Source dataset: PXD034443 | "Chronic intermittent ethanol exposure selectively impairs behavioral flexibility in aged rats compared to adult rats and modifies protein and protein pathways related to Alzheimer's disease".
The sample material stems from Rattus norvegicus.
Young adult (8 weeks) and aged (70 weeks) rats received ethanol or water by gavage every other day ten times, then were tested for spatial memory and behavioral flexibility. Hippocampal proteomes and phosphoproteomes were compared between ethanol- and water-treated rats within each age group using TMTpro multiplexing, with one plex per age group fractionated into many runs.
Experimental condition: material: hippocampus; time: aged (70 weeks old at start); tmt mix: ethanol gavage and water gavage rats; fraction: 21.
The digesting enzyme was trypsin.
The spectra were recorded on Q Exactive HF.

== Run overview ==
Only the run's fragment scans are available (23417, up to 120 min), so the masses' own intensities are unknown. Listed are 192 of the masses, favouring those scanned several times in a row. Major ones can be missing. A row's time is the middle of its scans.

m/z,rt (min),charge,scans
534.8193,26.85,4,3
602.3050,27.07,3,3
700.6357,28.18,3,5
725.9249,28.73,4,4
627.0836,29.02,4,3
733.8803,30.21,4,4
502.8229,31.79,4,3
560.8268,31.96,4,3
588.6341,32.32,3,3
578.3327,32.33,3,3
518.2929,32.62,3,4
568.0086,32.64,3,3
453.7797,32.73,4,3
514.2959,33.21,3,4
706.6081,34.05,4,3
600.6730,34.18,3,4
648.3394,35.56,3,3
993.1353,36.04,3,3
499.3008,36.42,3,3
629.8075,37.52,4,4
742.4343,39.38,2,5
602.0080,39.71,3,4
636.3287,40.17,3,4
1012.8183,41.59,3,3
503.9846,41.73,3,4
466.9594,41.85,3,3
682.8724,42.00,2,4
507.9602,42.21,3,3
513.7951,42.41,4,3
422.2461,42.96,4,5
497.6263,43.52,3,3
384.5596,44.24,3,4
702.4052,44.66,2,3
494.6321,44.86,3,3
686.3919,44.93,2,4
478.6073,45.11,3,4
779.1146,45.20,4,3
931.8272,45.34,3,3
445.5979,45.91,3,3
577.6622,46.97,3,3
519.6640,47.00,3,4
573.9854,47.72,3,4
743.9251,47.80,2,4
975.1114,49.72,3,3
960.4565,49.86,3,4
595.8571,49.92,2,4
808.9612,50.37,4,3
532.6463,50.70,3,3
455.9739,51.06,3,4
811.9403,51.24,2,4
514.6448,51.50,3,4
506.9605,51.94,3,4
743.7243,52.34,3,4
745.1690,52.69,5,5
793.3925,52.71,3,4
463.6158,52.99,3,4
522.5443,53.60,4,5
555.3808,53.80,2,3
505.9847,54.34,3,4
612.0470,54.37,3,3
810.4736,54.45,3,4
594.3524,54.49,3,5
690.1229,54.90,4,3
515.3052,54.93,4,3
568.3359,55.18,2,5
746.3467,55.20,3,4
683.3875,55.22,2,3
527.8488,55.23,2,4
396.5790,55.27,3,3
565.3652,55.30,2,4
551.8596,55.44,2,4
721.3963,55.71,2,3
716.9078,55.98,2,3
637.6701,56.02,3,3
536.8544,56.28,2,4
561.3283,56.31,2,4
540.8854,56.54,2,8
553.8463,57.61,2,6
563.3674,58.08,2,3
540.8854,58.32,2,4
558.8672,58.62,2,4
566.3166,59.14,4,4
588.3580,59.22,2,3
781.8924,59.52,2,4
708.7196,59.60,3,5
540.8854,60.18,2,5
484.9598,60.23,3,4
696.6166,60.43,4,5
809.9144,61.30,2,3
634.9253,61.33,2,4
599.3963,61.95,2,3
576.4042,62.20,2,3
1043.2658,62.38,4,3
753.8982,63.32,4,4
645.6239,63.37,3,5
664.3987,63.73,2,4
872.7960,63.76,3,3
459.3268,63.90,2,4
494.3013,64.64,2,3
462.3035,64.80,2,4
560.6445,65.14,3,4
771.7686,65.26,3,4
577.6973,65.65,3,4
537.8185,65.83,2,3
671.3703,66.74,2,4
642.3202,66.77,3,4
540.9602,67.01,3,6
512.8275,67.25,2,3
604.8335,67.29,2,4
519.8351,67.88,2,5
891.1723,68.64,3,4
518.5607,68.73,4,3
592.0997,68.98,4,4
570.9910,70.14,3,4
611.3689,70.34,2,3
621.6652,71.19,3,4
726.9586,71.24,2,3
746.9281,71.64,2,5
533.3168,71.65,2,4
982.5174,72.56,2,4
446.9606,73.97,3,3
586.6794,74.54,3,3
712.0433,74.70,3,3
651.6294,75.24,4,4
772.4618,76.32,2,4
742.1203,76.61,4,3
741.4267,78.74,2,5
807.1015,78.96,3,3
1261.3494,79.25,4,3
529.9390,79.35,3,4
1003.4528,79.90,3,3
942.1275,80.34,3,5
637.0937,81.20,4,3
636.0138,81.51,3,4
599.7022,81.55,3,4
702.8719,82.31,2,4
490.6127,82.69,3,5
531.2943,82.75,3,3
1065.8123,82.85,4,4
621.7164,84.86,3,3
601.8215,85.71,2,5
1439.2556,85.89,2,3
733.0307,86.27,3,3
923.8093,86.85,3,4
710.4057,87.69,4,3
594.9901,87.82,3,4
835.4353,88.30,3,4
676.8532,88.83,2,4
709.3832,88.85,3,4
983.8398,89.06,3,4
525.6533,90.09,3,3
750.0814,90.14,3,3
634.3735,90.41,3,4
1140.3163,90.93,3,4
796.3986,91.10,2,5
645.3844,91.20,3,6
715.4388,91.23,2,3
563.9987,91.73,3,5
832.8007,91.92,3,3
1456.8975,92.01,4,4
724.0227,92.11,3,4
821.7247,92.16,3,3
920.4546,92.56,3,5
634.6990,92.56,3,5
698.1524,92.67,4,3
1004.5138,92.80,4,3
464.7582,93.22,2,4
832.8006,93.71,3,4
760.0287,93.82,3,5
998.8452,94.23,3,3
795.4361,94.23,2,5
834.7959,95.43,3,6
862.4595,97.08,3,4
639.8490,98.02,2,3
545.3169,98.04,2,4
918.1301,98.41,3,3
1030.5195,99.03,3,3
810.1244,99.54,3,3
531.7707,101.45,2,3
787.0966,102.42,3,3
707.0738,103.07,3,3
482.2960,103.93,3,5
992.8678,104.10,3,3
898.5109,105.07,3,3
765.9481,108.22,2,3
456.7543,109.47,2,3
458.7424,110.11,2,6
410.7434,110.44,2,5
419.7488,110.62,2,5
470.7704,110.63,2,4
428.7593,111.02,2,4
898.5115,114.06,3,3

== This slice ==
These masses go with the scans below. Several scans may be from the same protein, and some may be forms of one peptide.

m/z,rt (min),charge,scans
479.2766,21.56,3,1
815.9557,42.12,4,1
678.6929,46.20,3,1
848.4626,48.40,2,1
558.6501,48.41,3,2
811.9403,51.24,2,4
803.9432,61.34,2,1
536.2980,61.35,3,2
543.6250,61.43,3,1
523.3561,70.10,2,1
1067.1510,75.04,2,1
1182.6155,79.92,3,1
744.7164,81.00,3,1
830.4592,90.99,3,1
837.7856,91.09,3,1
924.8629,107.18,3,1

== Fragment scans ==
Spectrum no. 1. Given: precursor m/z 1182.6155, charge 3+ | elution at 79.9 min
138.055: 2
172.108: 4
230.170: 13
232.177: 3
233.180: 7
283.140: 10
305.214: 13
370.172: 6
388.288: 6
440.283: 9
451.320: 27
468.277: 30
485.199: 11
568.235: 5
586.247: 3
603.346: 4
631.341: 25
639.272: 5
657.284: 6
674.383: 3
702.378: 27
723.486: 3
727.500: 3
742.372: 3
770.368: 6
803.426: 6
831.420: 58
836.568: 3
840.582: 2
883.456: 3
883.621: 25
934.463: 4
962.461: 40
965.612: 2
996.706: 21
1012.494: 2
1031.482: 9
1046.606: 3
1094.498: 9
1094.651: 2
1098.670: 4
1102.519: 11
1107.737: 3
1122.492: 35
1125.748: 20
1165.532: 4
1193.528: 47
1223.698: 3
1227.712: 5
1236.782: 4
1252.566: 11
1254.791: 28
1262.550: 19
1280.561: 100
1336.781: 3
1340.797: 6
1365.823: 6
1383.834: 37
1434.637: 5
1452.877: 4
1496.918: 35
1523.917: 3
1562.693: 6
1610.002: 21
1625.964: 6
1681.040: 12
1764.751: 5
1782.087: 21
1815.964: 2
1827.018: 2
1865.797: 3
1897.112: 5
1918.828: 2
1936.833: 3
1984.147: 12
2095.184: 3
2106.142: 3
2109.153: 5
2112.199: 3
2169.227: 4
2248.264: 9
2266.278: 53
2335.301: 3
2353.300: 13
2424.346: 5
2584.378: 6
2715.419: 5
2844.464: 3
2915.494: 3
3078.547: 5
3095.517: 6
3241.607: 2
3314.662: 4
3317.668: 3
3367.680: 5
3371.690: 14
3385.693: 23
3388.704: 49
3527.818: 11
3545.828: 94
Interpreted peaks:
451.320: y1+
883.621: y2+
996.706: y3+
1125.748: y4+
1254.791: y5+
1383.834: y6+
1496.918: y7+
1610.002: y8+
1681.040: y9+
1782.087: y10+
1897.112: y11+
1984.147: y12+
2112.199: y13+
2169.227: y14+
2266.278: y15+
2353.300: y16+
2424.346: y17+
2584.378: y18+
2715.419: y19+
2844.464: y20+
2915.494: y21+
3078.547: y22+
468.277: b1+
631.341: b2+
702.378: b3+
831.420: b4+
962.461: b5+
1122.492: b6+
1193.528: b7+
1280.561: b8+
1434.637: b10+
1562.693: b11+
1764.751: b13+
1865.797: b14+
1936.833: b15+
3095.517: b22+
1107.737: y4-H2O+
1236.782: y5-H2O+
1365.823: y6-H2O+
2095.184: y13-NH3+
2248.264: y15-H2O+
2335.301: y16-H2O+
1262.550: b8-H2O+
1918.828: b15-H2O+
440.283: a1+
603.346: a2+
674.383: a3+
803.426: a4+
934.463: a5+
1094.498: a6+
1165.532: a7+
1252.566: a8+
3545.828: precursor+
283.140: int PGQ
370.172: int SPGQ
485.199: int PGQSD
586.247: int PGQSDT
305.214: intact tag
Candidate: (tmtpro)-YYAEMC(cam)ASPGQSDTALLEEELK(tmtpro)K(tmtpro) [very strong]

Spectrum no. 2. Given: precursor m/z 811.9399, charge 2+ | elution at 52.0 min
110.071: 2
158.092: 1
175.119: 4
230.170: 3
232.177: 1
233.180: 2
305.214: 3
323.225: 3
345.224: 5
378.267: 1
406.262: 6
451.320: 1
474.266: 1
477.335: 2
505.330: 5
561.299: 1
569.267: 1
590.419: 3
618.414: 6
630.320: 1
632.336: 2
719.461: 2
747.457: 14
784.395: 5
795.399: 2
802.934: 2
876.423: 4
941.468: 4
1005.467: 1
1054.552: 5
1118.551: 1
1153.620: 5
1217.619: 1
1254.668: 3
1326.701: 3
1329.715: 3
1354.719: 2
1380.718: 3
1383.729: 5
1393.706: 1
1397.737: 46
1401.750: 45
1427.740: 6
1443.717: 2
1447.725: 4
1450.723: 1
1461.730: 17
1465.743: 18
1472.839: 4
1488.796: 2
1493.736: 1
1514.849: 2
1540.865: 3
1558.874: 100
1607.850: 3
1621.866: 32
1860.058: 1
Interpreted peaks:
175.119: y1+
345.224: y3+
474.266: y4+
561.299: y5+
632.336: y6+
876.423: y8+
1005.467: y9+
1118.551: y10+
1217.619: y11+
406.262: b1+
505.330: b2+
618.414: b3+
747.457: b4+
158.092: y1-NH3+
941.468: y9-CH4SO+
1054.552: y10-CH4SO+
1153.620: y11-CH4SO+
378.267: a1+
477.335: a2+
590.419: a3+
719.461: a4+
802.934: precursor-H2O++
305.214: intact tag
Candidate: (tmtpro)-TVIEPM(ox)ASEGLR [very strong]

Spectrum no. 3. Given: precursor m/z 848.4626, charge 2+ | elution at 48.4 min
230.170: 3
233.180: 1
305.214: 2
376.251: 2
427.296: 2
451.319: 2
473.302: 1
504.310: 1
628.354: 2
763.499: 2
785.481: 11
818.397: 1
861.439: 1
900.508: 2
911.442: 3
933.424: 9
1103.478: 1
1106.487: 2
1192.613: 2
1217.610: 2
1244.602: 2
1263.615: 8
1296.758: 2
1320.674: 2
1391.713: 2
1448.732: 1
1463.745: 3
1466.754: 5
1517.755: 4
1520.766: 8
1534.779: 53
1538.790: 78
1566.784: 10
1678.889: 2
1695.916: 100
Interpreted peaks:
451.319: y1+
763.499: y4+
900.508: y5+
1192.613: y7+
1320.674: y8+
376.251: b1+
504.310: b2+
933.424: b5+
1695.916: precursor+
305.214: intact tag
Candidate: (tmtpro)-AQYEDIAQK(tmtpro) with a sodium ion in place of a proton (+21.982 Da); the site is not settled [weak]

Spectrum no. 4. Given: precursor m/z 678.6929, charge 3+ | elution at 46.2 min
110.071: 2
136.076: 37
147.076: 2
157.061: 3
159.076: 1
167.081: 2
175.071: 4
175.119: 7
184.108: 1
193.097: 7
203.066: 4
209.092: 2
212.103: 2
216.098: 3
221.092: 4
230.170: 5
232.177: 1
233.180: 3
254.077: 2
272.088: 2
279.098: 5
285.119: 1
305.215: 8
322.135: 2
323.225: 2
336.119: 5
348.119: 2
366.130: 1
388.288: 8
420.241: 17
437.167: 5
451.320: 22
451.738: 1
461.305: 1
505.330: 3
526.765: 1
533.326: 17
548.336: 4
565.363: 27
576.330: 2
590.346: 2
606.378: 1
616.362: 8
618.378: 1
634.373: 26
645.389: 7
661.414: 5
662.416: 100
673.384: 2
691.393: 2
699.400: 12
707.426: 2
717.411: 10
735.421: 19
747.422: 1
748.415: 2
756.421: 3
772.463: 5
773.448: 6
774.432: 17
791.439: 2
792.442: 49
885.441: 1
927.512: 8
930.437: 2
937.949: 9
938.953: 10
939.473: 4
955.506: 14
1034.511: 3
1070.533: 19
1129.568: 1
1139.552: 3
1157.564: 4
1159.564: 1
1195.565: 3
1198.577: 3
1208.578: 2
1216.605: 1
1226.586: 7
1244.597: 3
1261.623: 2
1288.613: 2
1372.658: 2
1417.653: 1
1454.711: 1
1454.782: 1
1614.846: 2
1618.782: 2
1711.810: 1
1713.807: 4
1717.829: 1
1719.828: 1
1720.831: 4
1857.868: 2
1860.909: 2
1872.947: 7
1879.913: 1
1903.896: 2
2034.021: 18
Interpreted peaks:
451.320: y1+
565.363: y2+
662.416: y3+
420.241: b1+
533.326: b2+
634.373: b3+
735.421: b4+
792.442: b5+
955.506: b6+
1070.533: b7+
1157.564: b8+
1244.597: b9+
1372.658: b10+
548.336: y2-NH3+
645.389: y3-NH3+
772.463: y4-H2O+
773.448: y4-NH3+
616.362: b3-H2O+
717.411: b4-H2O+
774.432: b5-H2O+
1139.552: b8-H2O+
1226.586: b9-H2O+
505.330: a2+
606.378: a3+
707.426: a4+
927.512: a6+
1129.568: a8+
1216.605: a9+
147.076: int SS-CO
157.061: int SS-H2O
159.076: int TG
175.071: int SS
184.108: int PN-CO
193.097: int GY-CO
203.066: int DS
212.103: int PN
216.098: int SQ
221.092: int GY
279.098: int YD
336.119: int GYD
348.119: int YDS-H2O
366.130: int YDS
437.167: int TGYD
136.076: imm Y
305.215: intact tag
Candidate: (tmtpro)-DITTGYDSSQPNK(tmtpro) [very strong]

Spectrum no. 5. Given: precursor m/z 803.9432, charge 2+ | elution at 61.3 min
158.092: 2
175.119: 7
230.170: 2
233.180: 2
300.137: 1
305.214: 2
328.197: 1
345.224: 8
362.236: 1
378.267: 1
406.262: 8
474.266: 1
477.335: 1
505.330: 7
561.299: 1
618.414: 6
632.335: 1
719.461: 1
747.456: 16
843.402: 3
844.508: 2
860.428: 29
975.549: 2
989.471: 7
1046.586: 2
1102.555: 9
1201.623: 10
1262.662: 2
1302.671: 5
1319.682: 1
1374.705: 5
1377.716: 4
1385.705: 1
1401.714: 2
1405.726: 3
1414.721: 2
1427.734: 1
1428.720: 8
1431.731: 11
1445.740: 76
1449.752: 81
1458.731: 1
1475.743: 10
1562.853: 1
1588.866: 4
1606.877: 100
Compared with scan 2, the neutral mass is about 15.99 Da lighter. The peaks in common include that scan's b2+, b3+, b4+, y1+, y3+, y4+, y5+ and y6+. Moved by the same mass: that scan's y8+ to 860.428, y9+ to 989.471, y10+ to 1102.555, y11+ to 1201.623.
Interpreted peaks:
175.119: y1+
345.224: y3+
474.266: y4+
561.299: y5+
632.335: y6+
860.428: y8+
989.471: y9+
1102.555: y10+
1201.623: y11+
406.262: b1+
505.330: b2+
618.414: b3+
747.456: b4+
844.508: b5+
975.549: b6+
1046.586: b7+
1262.662: b9+
1319.682: b10+
158.092: y1-NH3+
328.197: y3-NH3+
843.402: y8-NH3+
378.267: a1+
477.335: a2+
719.461: a4+
1606.877: precursor+
300.137: int PMA
305.214: intact tag
Candidate: (tmtpro)-TVIEPMASEGLR [very strong]

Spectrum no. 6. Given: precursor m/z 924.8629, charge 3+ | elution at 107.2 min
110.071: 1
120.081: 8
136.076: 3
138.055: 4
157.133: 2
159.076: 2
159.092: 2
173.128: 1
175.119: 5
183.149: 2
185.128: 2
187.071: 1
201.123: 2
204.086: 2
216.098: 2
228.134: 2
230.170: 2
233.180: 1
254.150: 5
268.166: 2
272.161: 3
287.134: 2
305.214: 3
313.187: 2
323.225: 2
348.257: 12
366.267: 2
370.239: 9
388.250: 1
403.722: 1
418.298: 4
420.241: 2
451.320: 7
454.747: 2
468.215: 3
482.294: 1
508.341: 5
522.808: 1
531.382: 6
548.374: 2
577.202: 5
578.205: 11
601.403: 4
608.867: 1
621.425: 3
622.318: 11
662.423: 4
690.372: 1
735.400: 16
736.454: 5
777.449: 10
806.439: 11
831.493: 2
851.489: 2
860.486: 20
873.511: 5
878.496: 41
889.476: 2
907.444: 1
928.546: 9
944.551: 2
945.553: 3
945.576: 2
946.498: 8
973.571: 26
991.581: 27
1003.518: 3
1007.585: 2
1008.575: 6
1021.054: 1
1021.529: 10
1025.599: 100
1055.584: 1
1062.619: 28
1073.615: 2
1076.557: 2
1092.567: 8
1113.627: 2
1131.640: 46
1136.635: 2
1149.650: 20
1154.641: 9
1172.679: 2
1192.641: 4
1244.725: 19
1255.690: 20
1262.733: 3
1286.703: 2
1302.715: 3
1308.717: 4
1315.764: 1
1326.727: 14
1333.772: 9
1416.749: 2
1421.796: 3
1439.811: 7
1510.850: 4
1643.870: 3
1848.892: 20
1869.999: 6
Interpreted peaks:
175.119: y1+
601.403: y5+
831.493: y7+
928.546: y8+
1025.599: y9+
1154.641: y10+
1255.690: y11+
1326.727: y12+
1439.811: y13+
1510.850: y14+
418.298: b1+
531.382: b2+
662.423: b3+
777.449: b4+
878.496: b5+
991.581: b6+
1062.619: b7+
1149.650: b8+
1262.733: b9+
1333.772: b10+
1007.585: y9-H2O+
1008.575: y9-NH3+
1136.635: y10-H2O+
1308.717: y12-H2O+
1421.796: y13-H2O+
860.486: b5-H2O+
973.571: b6-H2O+
1131.640: b8-H2O+
1244.725: b9-H2O+
1315.764: b10-H2O+
157.133: int LA-CO
159.076: int AS
173.128: int SL-CO
185.128: int LA
201.123: int SL
254.150: int LAS-H2O
272.161: int LAS
305.214: intact tag
Candidate: (tmtpro)-LIMDTLASLALATEPPTESLLLR [very strong]

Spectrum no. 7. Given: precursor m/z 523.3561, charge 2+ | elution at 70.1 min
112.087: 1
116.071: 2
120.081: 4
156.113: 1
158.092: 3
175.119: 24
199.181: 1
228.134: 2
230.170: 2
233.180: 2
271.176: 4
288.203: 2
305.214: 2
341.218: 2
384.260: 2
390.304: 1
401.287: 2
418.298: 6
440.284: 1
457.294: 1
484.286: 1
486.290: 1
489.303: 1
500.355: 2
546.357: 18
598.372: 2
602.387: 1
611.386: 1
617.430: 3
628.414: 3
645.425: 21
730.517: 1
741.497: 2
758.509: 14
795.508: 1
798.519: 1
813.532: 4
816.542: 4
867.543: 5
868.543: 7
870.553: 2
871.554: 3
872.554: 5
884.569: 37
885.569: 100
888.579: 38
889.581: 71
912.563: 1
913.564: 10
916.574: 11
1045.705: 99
Interpreted peaks:
175.119: y1+
288.203: y2+
401.287: y3+
500.355: y4+
628.414: y6+
418.298: b1+
546.357: b3+
645.425: b4+
758.509: b5+
158.092: y1-NH3+
271.176: y2-NH3+
384.260: y3-NH3+
611.386: y6-NH3+
390.304: a1+
617.430: a4+
730.517: a5+
1045.705: precursor+
112.087: imm R-NH3
305.214: intact tag
Candidate: (tmtpro)-LGAVLLR [very strong]

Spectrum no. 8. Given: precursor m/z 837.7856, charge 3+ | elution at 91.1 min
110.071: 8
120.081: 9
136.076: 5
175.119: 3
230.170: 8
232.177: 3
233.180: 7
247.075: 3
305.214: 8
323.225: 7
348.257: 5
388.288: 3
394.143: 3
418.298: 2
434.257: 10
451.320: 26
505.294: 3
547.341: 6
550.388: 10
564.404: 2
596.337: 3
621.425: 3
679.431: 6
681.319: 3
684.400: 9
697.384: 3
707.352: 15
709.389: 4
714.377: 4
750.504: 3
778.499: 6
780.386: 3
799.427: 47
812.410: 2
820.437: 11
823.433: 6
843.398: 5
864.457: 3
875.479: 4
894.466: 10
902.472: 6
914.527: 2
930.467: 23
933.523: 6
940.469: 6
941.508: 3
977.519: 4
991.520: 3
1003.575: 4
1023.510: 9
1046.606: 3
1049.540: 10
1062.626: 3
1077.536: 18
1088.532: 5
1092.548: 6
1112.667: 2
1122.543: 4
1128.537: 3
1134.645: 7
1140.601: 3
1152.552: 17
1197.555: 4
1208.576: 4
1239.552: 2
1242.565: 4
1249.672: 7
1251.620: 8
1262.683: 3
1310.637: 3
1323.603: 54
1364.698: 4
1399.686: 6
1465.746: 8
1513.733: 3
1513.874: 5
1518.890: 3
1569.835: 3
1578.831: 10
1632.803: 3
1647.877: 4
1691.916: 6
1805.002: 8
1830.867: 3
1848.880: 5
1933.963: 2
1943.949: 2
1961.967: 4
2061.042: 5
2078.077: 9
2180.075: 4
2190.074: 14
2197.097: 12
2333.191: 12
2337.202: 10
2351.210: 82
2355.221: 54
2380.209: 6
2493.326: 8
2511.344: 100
Interpreted peaks:
451.320: y1+
550.388: y2+
750.504: y4+
1112.667: y7+
1249.672: y8+
1364.698: y9+
1465.746: y10+
1578.831: y11+
1691.916: y12+
1805.002: y13+
434.257: b1+
505.294: b2+
707.352: b4+
820.437: b5+
933.523: b6+
1046.606: b7+
1262.683: b9+
1399.686: b10+
1513.733: b11+
1848.880: b14+
1961.967: b15+
2061.042: b16+
1830.867: b14-H2O+
1943.949: b15-H2O+
1933.963: a15+
2511.344: precursor+
120.081: imm F
305.214: intact tag
Candidate: (tmtpro)-EASDIILTDDNFTSIVK(tmtpro) with a sodium ion in place of a proton (+21.982 Da); the site is not settled [strong]

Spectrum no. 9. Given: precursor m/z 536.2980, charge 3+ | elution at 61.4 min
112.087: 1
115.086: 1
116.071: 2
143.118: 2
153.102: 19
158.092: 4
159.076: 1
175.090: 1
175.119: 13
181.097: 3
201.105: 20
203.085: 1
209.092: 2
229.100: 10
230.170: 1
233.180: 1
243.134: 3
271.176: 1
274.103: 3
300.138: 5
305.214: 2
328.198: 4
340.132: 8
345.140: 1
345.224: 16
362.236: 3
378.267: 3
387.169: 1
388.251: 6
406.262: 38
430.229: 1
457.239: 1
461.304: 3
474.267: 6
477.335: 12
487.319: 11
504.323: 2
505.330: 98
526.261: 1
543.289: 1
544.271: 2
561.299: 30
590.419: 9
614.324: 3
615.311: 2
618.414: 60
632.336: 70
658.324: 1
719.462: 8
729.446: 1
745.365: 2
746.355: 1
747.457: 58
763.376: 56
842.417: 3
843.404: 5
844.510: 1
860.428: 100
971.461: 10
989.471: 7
Same neutral mass as scan 5, at another charge and at about the same time. Shared peaks include scan 5's b5+, y1+, y3+, y4+, y5+, y6+, y8+ and y9+.
Interpreted peaks:
175.119: y1+
345.224: y3+
474.267: y4+
561.299: y5+
632.336: y6+
763.376: y7+
860.428: y8+
989.471: y9+
406.262: b1+
505.330: b2+
618.414: b3+
747.457: b4+
844.510: b5+
158.092: y1-NH3+
271.176: y2-NH3+
328.198: y3-NH3+
457.239: y4-NH3+
543.289: y5-H2O+
544.271: y5-NH3+
614.324: y6-H2O+
615.311: y6-NH3+
745.365: y7-H2O+
746.355: y7-NH3+
842.417: y8-H2O+
843.404: y8-NH3+
971.461: y9-H2O+
487.319: b2-H2O+
729.446: b4-H2O+
378.267: a1+
477.335: a2+
590.419: a3+
719.462: a4+
159.076: int AS
175.090: int MA-CO
201.105: int PM-CO
203.085: int MA
229.100: int PM
243.134: int IE
274.103: int SEG
300.138: int PMA
345.140: int ASEG
387.169: int PMAS
112.087: imm R-NH3
305.214: intact tag
Candidate: (tmtpro)-TVIEPMASEGLR [very strong]

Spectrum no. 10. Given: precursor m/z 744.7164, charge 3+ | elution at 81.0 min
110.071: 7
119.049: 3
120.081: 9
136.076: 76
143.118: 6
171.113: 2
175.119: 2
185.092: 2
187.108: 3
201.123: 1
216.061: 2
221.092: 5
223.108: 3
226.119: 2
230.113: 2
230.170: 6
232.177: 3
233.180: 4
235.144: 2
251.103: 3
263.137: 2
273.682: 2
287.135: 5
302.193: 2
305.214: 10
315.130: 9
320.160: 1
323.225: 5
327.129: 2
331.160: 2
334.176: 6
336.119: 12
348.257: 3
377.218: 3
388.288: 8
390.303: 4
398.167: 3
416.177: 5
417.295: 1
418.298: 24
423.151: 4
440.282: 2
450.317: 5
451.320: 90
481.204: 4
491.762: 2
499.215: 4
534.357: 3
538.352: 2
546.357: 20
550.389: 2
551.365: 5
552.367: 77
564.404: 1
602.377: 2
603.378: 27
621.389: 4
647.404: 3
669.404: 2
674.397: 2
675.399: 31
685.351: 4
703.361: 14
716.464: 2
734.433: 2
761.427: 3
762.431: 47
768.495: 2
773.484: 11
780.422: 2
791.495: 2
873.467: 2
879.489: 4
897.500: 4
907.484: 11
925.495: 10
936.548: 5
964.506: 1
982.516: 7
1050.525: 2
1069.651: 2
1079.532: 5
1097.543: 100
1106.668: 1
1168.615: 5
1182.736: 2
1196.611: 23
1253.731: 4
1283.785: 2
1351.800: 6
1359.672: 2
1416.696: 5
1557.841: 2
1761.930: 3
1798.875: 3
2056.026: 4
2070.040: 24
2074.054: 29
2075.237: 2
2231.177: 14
Interpreted peaks:
451.320: y1+
552.367: y2+
703.361: y3+
873.467: y5+
418.298: b1+
546.357: b2+
675.399: b3+
762.431: b4+
925.495: b5+
982.516: b6+
1097.543: b7+
1196.611: b8+
1359.672: b9+
1416.696: b10+
534.357: y2-H2O+
685.351: y3-H2O+
907.484: b5-H2O+
964.506: b6-H2O+
1079.532: b7-H2O+
390.303: a1+
647.404: a3+
734.433: a4+
897.500: a5+
1168.615: a8+
143.118: int GI-CO
171.113: int GI
221.092: int YG
223.108: int SY-CO
235.144: int VY-CO
251.103: int SY
263.137: int VY
320.160: int VYG
334.176: int YGI
336.119: int YGD
423.151: int SYGD
136.076: imm Y
305.214: intact tag
Candidate: (tmtpro)-IQESYGDVYGIC(triox)TK(tmtpro) [strong]

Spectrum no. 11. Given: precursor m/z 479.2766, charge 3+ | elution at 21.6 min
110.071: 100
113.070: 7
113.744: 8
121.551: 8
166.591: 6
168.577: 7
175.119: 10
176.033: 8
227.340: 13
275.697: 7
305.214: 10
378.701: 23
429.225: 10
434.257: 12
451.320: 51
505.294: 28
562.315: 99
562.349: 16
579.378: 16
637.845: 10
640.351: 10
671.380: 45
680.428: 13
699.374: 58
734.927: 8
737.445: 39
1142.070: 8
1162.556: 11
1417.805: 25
Interpreted peaks:
451.320: y1+
579.378: y2+
680.428: y3+
737.445: y4+
434.257: b1+
505.294: b2+
562.315: b3+
699.374: b4+
378.701: b5++
429.225: b6++
562.349: y2-NH3+
671.380: a4+
110.071: imm H
305.214: intact tag
Candidate: (tmtpro)-EAGHGTQK(tmtpro) [very strong]

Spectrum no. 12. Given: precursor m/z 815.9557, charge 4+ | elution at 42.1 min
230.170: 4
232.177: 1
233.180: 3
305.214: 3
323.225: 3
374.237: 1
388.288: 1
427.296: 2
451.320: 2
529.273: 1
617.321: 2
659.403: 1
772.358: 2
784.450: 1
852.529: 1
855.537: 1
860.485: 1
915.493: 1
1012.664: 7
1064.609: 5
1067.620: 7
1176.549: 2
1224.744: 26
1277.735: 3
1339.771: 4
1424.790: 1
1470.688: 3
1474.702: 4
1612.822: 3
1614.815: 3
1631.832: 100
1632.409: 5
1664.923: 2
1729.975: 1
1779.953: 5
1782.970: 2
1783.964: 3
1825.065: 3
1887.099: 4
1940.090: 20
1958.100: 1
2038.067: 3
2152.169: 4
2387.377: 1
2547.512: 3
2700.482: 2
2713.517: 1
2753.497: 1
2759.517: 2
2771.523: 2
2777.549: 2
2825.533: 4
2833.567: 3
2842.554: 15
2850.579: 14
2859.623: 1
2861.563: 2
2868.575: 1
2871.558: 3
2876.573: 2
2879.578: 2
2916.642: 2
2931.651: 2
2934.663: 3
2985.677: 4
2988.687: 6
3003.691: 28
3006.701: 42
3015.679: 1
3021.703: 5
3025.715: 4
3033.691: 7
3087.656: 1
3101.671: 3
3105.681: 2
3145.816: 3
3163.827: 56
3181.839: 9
Interpreted peaks: -
Candidate: no peptide assigned

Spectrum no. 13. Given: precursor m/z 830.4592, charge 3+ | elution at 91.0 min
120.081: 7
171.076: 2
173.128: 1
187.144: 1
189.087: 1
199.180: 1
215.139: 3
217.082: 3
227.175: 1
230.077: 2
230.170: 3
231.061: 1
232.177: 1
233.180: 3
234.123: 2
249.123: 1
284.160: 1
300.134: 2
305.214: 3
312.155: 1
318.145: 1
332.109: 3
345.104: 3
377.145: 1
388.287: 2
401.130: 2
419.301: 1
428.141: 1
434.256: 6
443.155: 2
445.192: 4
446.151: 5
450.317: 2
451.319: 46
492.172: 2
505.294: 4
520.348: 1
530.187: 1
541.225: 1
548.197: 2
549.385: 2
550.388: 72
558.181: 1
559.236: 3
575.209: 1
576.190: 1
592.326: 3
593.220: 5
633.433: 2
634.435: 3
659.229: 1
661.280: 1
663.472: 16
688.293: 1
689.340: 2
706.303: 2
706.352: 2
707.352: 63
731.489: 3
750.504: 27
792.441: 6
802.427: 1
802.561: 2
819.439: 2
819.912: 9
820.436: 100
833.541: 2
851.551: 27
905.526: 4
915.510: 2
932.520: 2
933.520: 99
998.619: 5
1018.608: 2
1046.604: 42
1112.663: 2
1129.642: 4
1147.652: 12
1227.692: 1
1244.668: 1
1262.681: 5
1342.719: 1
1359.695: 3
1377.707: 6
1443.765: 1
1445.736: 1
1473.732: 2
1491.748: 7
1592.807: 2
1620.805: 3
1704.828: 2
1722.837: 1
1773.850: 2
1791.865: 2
Compared with scan 8, the neutral mass is about 21.98 Da lighter. The peaks in common include scan 8's b5+, b6+, b7+, b9+, y1+, y2+, y4+ and y7+. Moved by the same mass: scan 8's b10+ to 1377.707, b11+ to 1491.748, y8+ to 1227.692, y9+ to 1342.719, y10+ to 1443.765.
Interpreted peaks:
451.319: y1+
550.388: y2+
663.472: y3+
750.504: y4+
851.551: y5+
998.619: y6+
1112.663: y7+
1227.692: y8+
1342.719: y9+
1443.765: y10+
434.256: b1+
505.294: b2+
592.326: b3+
707.352: b4+
820.436: b5+
933.520: b6+
1046.604: b7+
1147.652: b8+
1262.681: b9+
1377.707: b10+
1491.748: b11+
833.541: y5-H2O+
689.340: b4-H2O+
802.427: b5-H2O+
915.510: b6-H2O+
1129.642: b8-H2O+
1244.668: b9-H2O+
1359.695: b10-H2O+
1473.732: b11-H2O+
1620.805: b12-H2O+
1722.837: b13-NH3+
792.441: a5+
905.526: a6+
1018.608: a7+
171.076: int TS-H2O
187.144: int LT-CO
189.087: int TS
199.180: int II-CO
215.139: int LT
217.082: int TD
227.175: int II
230.077: int DN
231.061: int DD
249.123: int FT
332.109: int TDD
345.104: int DDN
377.145: int DNF
445.192: int LTDD
446.151: int TDDN
492.172: int DDNF
120.081: imm F
305.214: intact tag
Candidate: (tmtpro)-EASDIILTDDNFTSIVK(tmtpro) [very strong]

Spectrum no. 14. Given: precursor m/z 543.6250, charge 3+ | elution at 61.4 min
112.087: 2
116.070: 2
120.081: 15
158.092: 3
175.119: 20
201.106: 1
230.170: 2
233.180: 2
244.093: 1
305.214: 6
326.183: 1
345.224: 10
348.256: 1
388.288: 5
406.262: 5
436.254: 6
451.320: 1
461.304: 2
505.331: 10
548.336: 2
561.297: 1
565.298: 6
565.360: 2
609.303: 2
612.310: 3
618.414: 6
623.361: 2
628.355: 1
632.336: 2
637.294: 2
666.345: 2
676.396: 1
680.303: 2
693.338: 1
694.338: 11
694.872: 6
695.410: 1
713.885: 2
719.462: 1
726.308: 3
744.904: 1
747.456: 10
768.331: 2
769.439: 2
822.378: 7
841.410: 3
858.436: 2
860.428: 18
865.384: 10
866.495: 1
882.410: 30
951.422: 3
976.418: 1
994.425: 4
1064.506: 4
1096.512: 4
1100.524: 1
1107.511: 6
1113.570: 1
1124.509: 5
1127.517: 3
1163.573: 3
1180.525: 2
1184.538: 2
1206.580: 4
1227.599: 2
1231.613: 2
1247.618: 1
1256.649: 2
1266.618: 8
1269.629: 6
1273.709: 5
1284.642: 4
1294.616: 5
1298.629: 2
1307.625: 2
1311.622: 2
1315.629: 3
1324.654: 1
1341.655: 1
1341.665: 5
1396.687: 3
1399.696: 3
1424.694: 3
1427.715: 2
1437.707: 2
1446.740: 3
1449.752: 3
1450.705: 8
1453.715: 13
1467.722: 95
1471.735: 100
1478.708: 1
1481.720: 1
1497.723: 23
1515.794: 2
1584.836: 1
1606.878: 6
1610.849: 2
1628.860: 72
Against scan 9, this peptide measures about 21.98 Da heavier. Shared peaks include that scan's b1+, b2+, b3+, y1+, y3+, y5+, y6+ and y8+. Moved by the same mass: scan 9's b4+ to 769.439, b5+ to 866.495.
Interpreted peaks:
175.119: y1+
345.224: y3+
561.297: y5+
632.336: y6+
860.428: y8+
612.310: y11++
406.262: b1+
505.331: b2+
618.414: b3+
769.439: b4+
866.495: b5+
1284.642: b9+
1341.665: b10+
158.092: y1-NH3+
994.425: y9-NH3+
1107.511: y10-NH3+
1206.580: y11-NH3+
1256.649: a9+
1628.860: precursor+
112.087: imm R-NH3
305.214: intact tag
Candidate: (tmtpro)-TVIEPMASEGLR plus a sodium ion in place of a proton (+21.982 Da), site not determined [strong]

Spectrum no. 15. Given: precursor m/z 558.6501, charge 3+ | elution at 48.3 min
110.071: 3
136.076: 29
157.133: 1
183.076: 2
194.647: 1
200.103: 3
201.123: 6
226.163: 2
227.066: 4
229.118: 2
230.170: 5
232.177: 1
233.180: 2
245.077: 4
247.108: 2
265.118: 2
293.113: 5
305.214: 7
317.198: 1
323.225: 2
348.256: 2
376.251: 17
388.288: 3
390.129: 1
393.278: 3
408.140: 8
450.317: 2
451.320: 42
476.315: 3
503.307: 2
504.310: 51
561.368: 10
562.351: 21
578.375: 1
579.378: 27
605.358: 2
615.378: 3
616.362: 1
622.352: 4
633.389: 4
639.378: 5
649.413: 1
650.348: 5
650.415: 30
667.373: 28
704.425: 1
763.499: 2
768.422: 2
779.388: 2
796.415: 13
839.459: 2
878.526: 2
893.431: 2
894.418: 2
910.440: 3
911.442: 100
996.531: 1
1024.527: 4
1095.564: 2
Interpreted peaks:
451.320: y1+
226.163: y1++
579.378: y2+
650.415: y3+
763.499: y4+
878.526: y5+
376.251: b1+
504.310: b2+
667.373: b3+
796.415: b4+
911.442: b5+
1024.527: b6+
1095.564: b7+
561.368: y2-H2O+
562.351: y2-NH3+
633.389: y3-NH3+
317.198: y3-NH3++
650.348: b3-NH3+
779.388: b4-NH3+
893.431: b5-H2O+
894.418: b5-NH3+
348.256: a1+
476.315: a2+
639.378: a3+
768.422: a4+
996.531: a6+
200.103: int AQ
201.123: int DI-CO
227.066: int ED-H2O
229.118: int DI
245.077: int ED
265.118: int YE-CO
293.113: int YE
390.129: int YED-H2O
408.140: int YED
136.076: imm Y
305.214: intact tag
Candidate: (tmtpro)-AQYEDIAQK(tmtpro) [very strong]

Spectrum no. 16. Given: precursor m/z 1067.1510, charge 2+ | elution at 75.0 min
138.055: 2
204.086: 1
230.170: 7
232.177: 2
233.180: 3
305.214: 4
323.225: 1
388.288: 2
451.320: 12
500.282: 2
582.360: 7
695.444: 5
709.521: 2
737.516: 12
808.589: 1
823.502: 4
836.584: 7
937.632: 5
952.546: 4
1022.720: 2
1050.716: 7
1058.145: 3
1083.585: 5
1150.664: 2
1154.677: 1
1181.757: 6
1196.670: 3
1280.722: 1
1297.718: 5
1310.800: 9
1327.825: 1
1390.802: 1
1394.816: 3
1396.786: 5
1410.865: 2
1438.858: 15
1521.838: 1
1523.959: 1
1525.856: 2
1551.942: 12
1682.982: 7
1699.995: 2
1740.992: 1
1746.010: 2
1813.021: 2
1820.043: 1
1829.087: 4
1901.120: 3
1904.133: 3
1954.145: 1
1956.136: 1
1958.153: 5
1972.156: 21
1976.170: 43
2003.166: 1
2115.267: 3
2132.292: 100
Interpreted peaks:
451.320: y1+
582.360: y2+
695.444: y3+
823.502: y4+
952.546: y5+
1083.585: y6+
1196.670: y7+
1297.718: y8+
1396.786: y9+
737.516: b1+
836.584: b2+
937.632: b3+
1050.716: b4+
1181.757: b5+
1310.800: b6+
1438.858: b7+
1551.942: b8+
1682.982: b9+
709.521: a1+
808.589: a2+
1022.720: a4+
1410.865: a7+
1058.145: precursor-H2O++
305.214: intact tag
Candidate: (tmtpro)-K(tmtpro)VTLMEQLMK(tmtpro) [very strong]

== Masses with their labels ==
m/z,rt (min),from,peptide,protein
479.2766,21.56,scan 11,(tmtpro)-EAGHGTQK(tmtpro),Atp2b1
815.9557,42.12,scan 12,no label,-
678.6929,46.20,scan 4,(tmtpro)-DITTGYDSSQPNK(tmtpro),Pgm2l1
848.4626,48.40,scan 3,(tmtpro)-AQYEDIAQK(tmtpro) + a sodium ion in place of a proton (+21.982 Da) (site open) (only a guess),"KRT1 of Homo sapiens (or a close relative), a contaminant, if the peptide is right"
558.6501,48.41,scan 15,(tmtpro)-AQYEDIAQK(tmtpro),"KRT1 of Homo sapiens (or a close relative), a contaminant"
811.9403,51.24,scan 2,(tmtpro)-TVIEPM(ox)ASEGLR,Atp2b1
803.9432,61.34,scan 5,(tmtpro)-TVIEPMASEGLR,Atp2b1
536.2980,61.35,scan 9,(tmtpro)-TVIEPMASEGLR,Atp2b1
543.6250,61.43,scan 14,"(tmtpro)-TVIEPMASEGLR plus a sodium ion in place of a proton (+21.982 Da), site not determined",Atp2b1
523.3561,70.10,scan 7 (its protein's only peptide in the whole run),(tmtpro)-LGAVLLR,Pkd1 (rests on one peptide)
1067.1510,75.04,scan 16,(tmtpro)-K(tmtpro)VTLMEQLMK(tmtpro),Pgm2l1
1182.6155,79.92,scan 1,(tmtpro)-YYAEMC(cam)ASPGQSDTALLEEELK(tmtpro)K(tmtpro),Pgm2l1
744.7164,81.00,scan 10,(tmtpro)-IQESYGDVYGIC(triox)TK(tmtpro),Atp2b1
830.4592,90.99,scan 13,(tmtpro)-EASDIILTDDNFTSIVK(tmtpro),Atp2b1 (or a close relative)
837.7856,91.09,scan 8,"(tmtpro)-EASDIILTDDNFTSIVK(tmtpro), carrying a sodium ion in place of a proton (+21.982 Da) at an undetermined site",Atp2b1 (or a close relative)
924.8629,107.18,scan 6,(tmtpro)-LIMDTLASLALATEPPTESLLLR,Atp2b1

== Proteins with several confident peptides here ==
- Scans 1, 4 and 16: 3 peptides of RCG40012, isoform CRA_a (Pgm2l1, A6I6M0). These scans cover residues 467-476, 529-541 and 577-599 of its 621 residues.
- Scans 2, 5, 6, 8, 9, 10, 11, 13 and 14: 5 peptides of Plasma membrane calcium-transporting ATPase 1 (Atp2b1, P11505). These scans cover residues 49-62, 635-646, 824-840, 892-914 and 1071-1078 of its 1220 residues. 1 of the peptides could also come from a close relative.